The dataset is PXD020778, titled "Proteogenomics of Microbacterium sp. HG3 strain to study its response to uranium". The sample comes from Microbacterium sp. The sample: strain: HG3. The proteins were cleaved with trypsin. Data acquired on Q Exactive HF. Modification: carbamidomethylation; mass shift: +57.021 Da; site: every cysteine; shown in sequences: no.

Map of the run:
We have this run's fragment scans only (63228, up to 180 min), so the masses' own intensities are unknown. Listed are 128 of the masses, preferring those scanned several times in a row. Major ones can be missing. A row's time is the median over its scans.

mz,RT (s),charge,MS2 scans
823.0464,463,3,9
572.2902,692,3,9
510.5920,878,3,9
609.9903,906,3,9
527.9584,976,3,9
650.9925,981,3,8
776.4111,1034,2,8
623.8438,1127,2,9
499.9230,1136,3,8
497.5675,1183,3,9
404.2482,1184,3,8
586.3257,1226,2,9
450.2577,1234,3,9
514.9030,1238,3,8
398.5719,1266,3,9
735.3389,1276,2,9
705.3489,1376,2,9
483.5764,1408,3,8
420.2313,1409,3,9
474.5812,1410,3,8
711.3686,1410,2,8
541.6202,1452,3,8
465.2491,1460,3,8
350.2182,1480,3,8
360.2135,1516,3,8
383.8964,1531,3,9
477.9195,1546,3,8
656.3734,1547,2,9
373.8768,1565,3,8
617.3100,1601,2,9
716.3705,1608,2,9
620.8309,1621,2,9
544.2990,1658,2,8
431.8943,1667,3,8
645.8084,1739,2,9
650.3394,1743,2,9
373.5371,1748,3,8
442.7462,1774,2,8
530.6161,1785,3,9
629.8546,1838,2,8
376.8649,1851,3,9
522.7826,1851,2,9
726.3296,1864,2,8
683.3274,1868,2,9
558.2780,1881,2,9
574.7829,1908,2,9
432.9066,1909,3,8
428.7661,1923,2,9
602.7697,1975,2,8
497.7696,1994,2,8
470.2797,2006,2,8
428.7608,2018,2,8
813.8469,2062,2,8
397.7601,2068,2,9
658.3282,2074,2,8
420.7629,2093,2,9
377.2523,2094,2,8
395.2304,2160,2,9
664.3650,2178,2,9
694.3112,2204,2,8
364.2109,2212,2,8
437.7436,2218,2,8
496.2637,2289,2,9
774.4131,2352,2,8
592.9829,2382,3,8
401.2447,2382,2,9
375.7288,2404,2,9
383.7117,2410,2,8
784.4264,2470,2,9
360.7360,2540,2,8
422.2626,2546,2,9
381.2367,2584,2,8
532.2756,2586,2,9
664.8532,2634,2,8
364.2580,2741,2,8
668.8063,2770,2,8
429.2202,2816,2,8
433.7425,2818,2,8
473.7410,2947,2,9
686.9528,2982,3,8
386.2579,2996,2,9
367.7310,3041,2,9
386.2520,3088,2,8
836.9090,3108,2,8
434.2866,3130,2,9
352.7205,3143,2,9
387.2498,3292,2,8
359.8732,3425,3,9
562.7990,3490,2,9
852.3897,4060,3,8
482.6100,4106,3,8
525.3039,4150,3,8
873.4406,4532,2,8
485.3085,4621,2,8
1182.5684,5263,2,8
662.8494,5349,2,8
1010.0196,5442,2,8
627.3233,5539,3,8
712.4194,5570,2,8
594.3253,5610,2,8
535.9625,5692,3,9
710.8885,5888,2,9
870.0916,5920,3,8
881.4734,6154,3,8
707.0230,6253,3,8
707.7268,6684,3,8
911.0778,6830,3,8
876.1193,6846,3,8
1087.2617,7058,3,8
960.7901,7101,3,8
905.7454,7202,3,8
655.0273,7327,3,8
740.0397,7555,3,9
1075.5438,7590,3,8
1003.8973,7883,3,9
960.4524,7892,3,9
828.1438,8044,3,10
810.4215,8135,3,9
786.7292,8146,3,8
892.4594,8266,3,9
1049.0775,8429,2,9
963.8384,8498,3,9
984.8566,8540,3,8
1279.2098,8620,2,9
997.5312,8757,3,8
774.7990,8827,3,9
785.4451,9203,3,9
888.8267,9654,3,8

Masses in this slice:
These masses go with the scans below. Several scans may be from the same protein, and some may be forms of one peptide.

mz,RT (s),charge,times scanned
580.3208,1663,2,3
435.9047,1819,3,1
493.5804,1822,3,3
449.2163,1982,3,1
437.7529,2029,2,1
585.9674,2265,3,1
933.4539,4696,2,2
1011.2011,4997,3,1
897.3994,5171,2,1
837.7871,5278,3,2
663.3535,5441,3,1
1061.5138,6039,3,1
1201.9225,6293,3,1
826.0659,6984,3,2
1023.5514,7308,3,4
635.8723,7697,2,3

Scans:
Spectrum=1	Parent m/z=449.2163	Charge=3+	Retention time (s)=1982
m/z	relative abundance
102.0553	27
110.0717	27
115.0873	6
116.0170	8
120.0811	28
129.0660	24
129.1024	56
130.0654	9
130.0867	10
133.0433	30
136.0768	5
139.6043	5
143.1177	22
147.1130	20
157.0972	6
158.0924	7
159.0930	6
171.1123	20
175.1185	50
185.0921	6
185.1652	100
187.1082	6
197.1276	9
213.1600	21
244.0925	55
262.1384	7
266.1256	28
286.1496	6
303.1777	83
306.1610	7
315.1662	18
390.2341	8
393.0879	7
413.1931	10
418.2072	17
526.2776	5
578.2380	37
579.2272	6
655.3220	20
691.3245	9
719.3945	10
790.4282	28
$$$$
Explained peaks: y_1 (175.1185); y_2 (303.1777); y_3 (418.2072); y_4 (578.2380); y_5 (691.3245); b_2 (129.0660); b_3 (266.1256); b_4 (413.1931); b_5 (526.2776); b_6 (655.3220); y_1-NH3 (158.0924); y_2-NH3 (286.1496); int(DQ) (244.0925); imm(E) (102.0553); imm(H) (110.0717); imm(F) (120.0811); imm(C(cam)) (133.0433)
Top hit: GAHFIELCDQR [almost certain, 99%]

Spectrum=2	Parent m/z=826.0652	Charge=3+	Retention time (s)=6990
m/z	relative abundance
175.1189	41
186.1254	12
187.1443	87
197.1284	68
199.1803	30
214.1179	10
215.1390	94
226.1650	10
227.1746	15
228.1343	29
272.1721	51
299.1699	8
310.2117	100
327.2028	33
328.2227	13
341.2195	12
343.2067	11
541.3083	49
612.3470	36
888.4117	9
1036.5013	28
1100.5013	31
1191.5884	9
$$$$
Explained peaks: no assignments
Top hit: no confident match

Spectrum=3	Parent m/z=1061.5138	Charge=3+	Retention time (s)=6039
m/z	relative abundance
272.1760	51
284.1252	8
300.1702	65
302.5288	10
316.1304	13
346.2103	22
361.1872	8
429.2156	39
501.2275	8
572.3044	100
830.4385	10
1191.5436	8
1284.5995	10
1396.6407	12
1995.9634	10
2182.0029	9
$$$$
Explained peaks: y_4 (346.2103); y_6 (572.3044); b_2 (300.1702); b_3 (429.2156); a_2 (272.1760); int(PEG) (284.1252); int(WE) (316.1304)
Top hit: IWEWDQSAVVIGSFQSYRNEVDPEGAAK as its M+1 isotope [less likely, 35%]; or IWEWNESAVVIGSFQSYRNEVDPEGAAK as its M+1 isotope [less likely, 15%]; or IWEWDQSAVVIGSFQSYRN(deam)EVDPEGAAK [less likely, 5%]

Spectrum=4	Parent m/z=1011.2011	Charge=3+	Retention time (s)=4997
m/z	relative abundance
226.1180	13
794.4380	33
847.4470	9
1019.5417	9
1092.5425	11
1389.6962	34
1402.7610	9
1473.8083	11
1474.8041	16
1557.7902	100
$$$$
Explained peaks: y_7 (847.4470); y_10 (1092.5425); y_13 (1389.6962); y_15 (1557.7902); b_7 (794.4380); b_9 (1019.5417); b_14 (1402.7610); b_15 (1473.8083); int(PQ) (226.1180); b_15 M+1 (1474.8041)
Top hit: TLLEHVTPQLGAAAAPAPAESSALESLTER as its M+1 isotope [about even, 60%]

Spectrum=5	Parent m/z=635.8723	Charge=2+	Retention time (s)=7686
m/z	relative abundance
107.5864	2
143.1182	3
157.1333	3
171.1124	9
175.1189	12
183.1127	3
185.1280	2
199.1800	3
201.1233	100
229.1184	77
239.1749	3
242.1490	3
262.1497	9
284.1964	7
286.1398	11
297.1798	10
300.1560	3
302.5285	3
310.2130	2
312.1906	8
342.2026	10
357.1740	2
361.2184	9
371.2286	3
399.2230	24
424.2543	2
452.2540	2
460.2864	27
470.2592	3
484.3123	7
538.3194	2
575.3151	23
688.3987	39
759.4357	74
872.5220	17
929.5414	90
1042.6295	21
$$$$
Explained peaks: y_1 (175.1189); y_2 (262.1497); y_3 (361.2184); y_4 (460.2864); y_5 (575.3151); y_6 (688.3987); y_7 (759.4357); y_8 (872.5220); y_9 (929.5414); y_10 (1042.6295); b_2 (229.1184); b_3 (342.2026); b_4 (399.2230); a_2 (201.1233); a_4 (371.2286); int(LG-CO) (143.1182); int(LA-CO) (157.1333); int(LG) (171.1124); int(LA) (185.1280); int(GLA) (242.1490); int(LLG) (284.1964); int(ALD) (300.1560)
Top hit: DLLGLALDVVSR [almost certain, 99%]

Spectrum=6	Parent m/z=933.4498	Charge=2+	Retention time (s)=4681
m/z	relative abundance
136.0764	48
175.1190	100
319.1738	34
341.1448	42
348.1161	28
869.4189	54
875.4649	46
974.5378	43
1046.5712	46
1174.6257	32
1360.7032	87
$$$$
Explained peaks: y_1 (175.1190); y_3 (319.1738); y_9 (875.4649); y_10 (974.5378); y_12 (1174.6257); y_13 (1360.7032); b_4-H2O (341.1448)
Top hit: EASAM(ox)WQ(deam)AVTDAVGISGR [about even, 50%]; or EASAM(ox)WQAVTDAVGISGR as its M+1 isotope [less likely, 30%]
The extra dalton could be deamidation or an isotope peak.

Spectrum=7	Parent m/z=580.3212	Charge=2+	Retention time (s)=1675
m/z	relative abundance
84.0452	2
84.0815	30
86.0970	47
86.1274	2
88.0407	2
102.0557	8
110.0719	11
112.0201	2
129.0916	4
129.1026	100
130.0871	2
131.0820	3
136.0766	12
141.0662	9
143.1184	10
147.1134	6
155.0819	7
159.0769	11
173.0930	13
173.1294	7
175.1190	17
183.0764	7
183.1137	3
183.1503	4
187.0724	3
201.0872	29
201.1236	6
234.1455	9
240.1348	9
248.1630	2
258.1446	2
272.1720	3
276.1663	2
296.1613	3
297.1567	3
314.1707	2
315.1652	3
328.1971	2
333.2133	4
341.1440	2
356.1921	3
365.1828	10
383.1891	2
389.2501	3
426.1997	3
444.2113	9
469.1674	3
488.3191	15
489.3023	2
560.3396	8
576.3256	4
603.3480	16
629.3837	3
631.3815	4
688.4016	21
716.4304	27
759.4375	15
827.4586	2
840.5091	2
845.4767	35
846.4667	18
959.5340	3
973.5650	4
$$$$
Explained peaks: y_1 (147.1134); y_2 (234.1455); y_3 (333.2133); y_5 (489.3023); y_6 (560.3396); y_7 (631.3815); y_8 (688.4016); y_9 (759.4375); y_10 (846.4667); b_2 (201.0872); b_3 (314.1707); y_1-H2O (129.1026); y_1-NH3 (130.0871); b_2-H2O (183.0764); b_3-H2O (296.1613); b_4-H2O (383.1891); a_1 (102.0557); a_2 (173.0930); imm(E-H2O) (84.0452); imm(K-NH3) (84.0815); imm(L/I) (86.0970)
Top hit: EALSAGAAGVVSK [almost certain, 99%]

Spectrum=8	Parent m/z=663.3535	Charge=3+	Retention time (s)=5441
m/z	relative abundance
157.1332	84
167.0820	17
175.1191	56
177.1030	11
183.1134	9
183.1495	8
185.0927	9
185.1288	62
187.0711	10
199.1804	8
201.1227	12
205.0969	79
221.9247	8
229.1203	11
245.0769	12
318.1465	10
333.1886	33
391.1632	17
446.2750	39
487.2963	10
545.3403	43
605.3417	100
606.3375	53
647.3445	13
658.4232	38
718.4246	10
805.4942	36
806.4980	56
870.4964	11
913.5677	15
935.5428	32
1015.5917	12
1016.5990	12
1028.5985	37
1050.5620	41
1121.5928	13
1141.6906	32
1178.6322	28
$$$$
Explained peaks: no assignments
Top hit: no peptide assigned

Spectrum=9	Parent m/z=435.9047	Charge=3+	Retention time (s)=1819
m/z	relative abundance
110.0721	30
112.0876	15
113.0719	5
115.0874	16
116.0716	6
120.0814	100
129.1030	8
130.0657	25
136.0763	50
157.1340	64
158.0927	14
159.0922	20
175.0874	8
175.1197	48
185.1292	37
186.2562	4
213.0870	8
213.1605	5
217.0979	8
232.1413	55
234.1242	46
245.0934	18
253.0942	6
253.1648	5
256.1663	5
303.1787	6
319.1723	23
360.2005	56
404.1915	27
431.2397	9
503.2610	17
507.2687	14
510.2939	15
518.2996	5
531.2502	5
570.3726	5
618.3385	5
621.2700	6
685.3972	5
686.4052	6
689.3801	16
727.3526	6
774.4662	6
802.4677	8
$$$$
Explained peaks: y_1 (175.1197); y_2 (303.1787); y_3 (360.2005); y_4 (507.2687); b_2 (185.1292); y_1-NH3 (158.0927); a_2 (157.1340); imm(R-NH3) (112.0876); imm(F) (120.0814)
Top hit: LALRDETFGQR [highly likely, 90%]

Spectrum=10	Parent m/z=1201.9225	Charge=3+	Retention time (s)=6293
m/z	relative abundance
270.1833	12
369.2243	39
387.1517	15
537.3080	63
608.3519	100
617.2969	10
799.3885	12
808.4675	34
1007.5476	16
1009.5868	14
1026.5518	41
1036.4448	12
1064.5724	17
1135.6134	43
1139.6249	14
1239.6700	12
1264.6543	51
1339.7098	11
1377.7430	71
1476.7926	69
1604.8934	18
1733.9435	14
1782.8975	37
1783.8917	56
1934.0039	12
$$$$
Explained peaks: y_3 (369.2243); y_5 (537.3080); y_6 (608.3519); y_8 (808.4675); y_13 (1339.7098); y_18 (1782.8975); int(PSSD) (387.1517); y_18 M+1 (1783.8917)
Top hit: TGIEGWFDEPTTGTITLPSSDGTTETVTVAPAPPR as its M+2 isotope [about even, 60%]

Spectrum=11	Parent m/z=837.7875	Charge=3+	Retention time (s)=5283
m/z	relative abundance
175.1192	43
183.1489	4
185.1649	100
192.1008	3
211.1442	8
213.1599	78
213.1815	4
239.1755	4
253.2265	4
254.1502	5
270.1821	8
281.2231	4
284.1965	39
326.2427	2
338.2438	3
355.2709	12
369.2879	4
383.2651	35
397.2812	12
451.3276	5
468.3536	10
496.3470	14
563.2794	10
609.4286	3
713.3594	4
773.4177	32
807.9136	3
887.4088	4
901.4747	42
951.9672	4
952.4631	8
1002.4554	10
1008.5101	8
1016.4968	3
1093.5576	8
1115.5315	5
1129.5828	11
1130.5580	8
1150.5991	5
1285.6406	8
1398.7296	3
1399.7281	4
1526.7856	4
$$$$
Explained peaks: y_1 (175.1192); y_5 (563.2794); y_7 (773.4177); y_9 (901.4747); y_10 (1016.4968); y_11 (1129.5828); y_19++ (951.9672); y_20++ (1008.5101); y_22++ (1093.5576); b_2 (213.1599); b_3 (326.2427); b_4 (383.2651); b_5 (496.3470); b_6 (609.4286); a_2 (185.1649); a_4 (355.2709); a_5 (468.3536); int(PL-CO) (183.1489); int(PL) (211.1442); int(VLG) (270.1821); int(LGL) (284.1965); int(LGLL) (397.2812); y_19++ M+1 (952.4631)
Top hit: IVLGLLSSDGGRVDLDGAPLTTADR [highly likely, 90%]

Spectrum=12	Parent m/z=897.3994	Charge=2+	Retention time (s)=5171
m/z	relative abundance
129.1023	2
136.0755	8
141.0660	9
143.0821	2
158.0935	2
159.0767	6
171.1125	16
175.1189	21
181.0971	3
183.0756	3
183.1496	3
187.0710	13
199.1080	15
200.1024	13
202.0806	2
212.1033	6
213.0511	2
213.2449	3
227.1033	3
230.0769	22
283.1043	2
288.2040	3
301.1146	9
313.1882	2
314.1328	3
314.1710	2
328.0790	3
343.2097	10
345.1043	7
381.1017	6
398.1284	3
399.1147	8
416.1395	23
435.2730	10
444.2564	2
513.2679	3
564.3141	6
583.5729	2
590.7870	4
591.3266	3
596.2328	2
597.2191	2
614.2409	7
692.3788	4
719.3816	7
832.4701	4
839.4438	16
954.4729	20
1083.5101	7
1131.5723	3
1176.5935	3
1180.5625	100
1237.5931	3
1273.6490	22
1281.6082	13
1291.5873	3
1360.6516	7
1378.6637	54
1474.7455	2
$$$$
Explained peaks: y_1 (175.1189); y_2 (288.2040); y_3 (435.2730); y_4 (564.3141); y_5 (692.3788); y_6 (839.4438); y_7 (954.4729); y_8 (1083.5101); y_9 (1180.5625); y_9++ (590.7870); y_10 (1281.6082); y_11 (1378.6637); b_2 (187.0710); b_3 (301.1146); b_4 (416.1395); b_6 (614.2409); y_1-NH3 (158.0935); y_11-H2O (1360.6516); b_3-H2O (283.1043); b_4-H2O (398.1284); b_4-NH3 (399.1147); b_6-H2O (596.2328); b_6-NH3 (597.2191); a_2 (159.0767); int(PT-CO) (171.1125); int(PT-H2O) (181.0971); int(PT) (199.1080); int(DN-CO) (202.0806); int(PE) (227.1033); int(DN) (230.0769); int(DPT) (314.1328); int(DND) (345.1043)
Top hit: ADNDPTPEDFQEFLR [almost certain, 99%]

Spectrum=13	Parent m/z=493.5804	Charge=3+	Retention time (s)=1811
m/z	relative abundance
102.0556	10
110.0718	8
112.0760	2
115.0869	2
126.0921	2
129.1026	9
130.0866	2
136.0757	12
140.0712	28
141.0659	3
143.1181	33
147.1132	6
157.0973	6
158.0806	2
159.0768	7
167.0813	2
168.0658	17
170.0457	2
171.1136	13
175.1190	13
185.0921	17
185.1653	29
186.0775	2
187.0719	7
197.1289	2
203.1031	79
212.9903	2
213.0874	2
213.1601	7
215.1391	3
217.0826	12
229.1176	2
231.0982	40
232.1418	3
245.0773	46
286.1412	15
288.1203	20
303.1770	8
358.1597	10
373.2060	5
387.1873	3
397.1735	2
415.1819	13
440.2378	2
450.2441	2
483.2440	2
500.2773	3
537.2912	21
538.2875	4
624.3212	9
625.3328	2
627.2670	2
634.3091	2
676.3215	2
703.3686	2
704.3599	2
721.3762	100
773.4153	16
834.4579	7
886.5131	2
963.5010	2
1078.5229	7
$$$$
Explained peaks: y_1 (175.1190); y_2 (232.1418); y_3 (303.1770); y_4 (440.2378); y_5 (537.2912); y_6 (624.3212); y_7 (721.3762); y_8 (834.4579); y_9 (963.5010); y_10 (1078.5229); b_2 (231.0982); b_3 (288.1203); y_7-H2O (703.3686); b_2-H2O (213.0874); b_6-H2O (627.2670); a_2 (203.1031); int(GI-CO) (143.1181); int(PS-CO) (157.0973); int(EG-CO) (159.0768); int(PS-H2O) (167.0813); int(GI) (171.1136); int(PS) (185.0921); int(EG) (187.0719); int(DE-CO) (217.0826); int(ID) (229.1176); int(DE) (245.0773); int(GID) (286.1412); int(IDE) (358.1597); int(EGID) (415.1819); imm(E) (102.0556); imm(H) (110.0718)
Top hit: TEGIDELPSPHAGR [almost certain, 99%]

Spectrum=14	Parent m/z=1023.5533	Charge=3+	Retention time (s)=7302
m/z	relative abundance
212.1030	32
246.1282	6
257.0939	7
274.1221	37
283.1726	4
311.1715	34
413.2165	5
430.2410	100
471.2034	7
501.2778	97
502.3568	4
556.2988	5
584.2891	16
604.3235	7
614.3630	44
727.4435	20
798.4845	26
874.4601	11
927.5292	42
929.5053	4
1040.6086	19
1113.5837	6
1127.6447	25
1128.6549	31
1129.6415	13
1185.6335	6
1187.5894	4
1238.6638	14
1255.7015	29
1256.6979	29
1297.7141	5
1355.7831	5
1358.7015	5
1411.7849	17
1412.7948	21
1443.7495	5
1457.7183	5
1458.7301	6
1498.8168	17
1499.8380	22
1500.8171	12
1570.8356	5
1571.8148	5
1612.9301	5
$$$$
Explained peaks: y_4 (430.2410); y_5 (501.2778); y_6 (614.3630); y_7 (727.4435); y_8 (798.4845); y_9 (927.5292); y_10 (1040.6086); y_11 (1127.6447); y_12 (1255.7015); y_14 (1411.7849); y_15 (1498.8168); b_2 (274.1221); b_5 (584.2891); b_11 (1187.5894); b_14 (1457.7183); b_15 (1570.8356); y_4-NH3 (413.2165); y_12-NH3 (1238.6638); y_24-H2O++ (1185.6335); a_2 (246.1282); int(PN) (212.1030); int(PNV) (311.1715); int(CPNV) (471.2034); int(PAQHAV) (604.3235); y_11 M+1 (1128.6549); y_12 M+1 (1256.6979); y_14 M+1 (1412.7948); b_14 M+1 (1458.7301)
Top hit: LCPNVPAQHAVQAALSGVQSIEALIAPTGR [almost certain, 99%]

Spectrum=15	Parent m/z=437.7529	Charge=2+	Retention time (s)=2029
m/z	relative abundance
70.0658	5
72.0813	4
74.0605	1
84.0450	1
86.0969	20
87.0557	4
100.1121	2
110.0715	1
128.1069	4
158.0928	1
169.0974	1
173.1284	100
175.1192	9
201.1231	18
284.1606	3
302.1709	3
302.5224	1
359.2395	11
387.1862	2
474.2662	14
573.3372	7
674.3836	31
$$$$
Explained peaks: y_1 (175.1192); y_3 (359.2395); y_4 (474.2662); y_5 (573.3372); y_6 (674.3836); b_2 (201.1231); b_3 (302.1709); y_1-NH3 (158.0928); b_3-H2O (284.1606); a_2 (173.1284); int(TVDA) (387.1862); imm(V) (72.0813); imm(T) (74.0605); imm(L/I) (86.0969)
Top hit: SITVDAIR [almost certain, 99%]

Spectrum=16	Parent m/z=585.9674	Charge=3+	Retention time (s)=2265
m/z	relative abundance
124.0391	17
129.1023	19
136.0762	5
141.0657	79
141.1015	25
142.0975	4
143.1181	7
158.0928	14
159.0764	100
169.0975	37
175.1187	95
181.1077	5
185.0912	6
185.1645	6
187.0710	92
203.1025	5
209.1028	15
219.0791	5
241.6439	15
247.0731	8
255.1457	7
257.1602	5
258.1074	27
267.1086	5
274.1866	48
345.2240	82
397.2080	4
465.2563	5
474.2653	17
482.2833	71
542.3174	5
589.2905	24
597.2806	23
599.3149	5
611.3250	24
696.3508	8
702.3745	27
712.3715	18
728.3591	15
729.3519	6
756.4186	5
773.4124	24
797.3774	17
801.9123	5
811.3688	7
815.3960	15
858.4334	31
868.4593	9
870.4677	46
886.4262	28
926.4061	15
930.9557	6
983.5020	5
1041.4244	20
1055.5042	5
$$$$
Explained peaks: y_1 (175.1187); y_2 (274.1866); y_4 (474.2653); y_5 (589.2905); y_6 (702.3745); y_7 (773.4124); y_8 (870.4677); b_5 (599.3149); b_6 (728.3591); b_7 (815.3960); b_8 (886.4262); y_1-NH3 (158.0928); y_2-NH3 (257.1602); b_7-H2O (797.3774); a_8 (858.4334); int(PALD) (397.2080)
Top hit: ARELEESAPALDAEVR [almost certain, 99%]
Another precursor seems to contribute: MDDDVYQMR (2+, m/z 586.74): b_2 (247.0731); y_4 (597.2806); y_5 (696.3508); y_7 (926.4061); y_8 (1041.4244)

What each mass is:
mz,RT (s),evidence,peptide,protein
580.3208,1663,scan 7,EALSAGAAGVVSK,-
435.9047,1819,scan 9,LALRDETFGQR,-
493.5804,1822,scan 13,TEGIDELPSPHAGR,-
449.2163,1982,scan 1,GAHFIELCDQR,Acetyl-CoA carboxylase subunit beta (A0A4Y4B5J5)
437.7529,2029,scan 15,SITVDAIR,-
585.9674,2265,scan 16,ARELEESAPALDAEVR,-
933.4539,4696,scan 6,EASAM(ox)WQ(deam)AVTDAVGISGR (uncertain),"Zinc-dependent metalloprotease (A0AAJ5SHG7), if the peptide is right"
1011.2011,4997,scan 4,TLLEHVTPQLGAAAAPAPAESSALESLTER as its M+1 isotope (uncertain),-
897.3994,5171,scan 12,ADNDPTPEDFQEFLR,Zinc-dependent metalloprotease (A0AAJ5SHG7)
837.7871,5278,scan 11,IVLGLLSSDGGRVDLDGAPLTTADR,-
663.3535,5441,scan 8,unknown,-
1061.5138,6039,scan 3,IWEWDQSAVVIGSFQSYRNEVDPEGAAK as its M+1 isotope (only a guess),-
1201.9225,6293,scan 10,TGIEGWFDEPTTGTITLPSSDGTTETVTVAPAPPR as its M+2 isotope (uncertain),-
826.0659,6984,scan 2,unknown,-
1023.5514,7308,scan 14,LCPNVPAQHAVQAALSGVQSIEALIAPTGR,-
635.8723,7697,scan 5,DLLGLALDVVSR,Acetyl-CoA carboxylase subunit beta (A0A4Y4B5J5)

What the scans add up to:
- Scans 1 and 5: 2 peptides of Acetyl-CoA carboxylase subunit beta (MLI01_08570, A0A4Y4B5J5, Microbacterium maritypicum). These scans cover residues 338-348 and 493-504 of its 517 residues.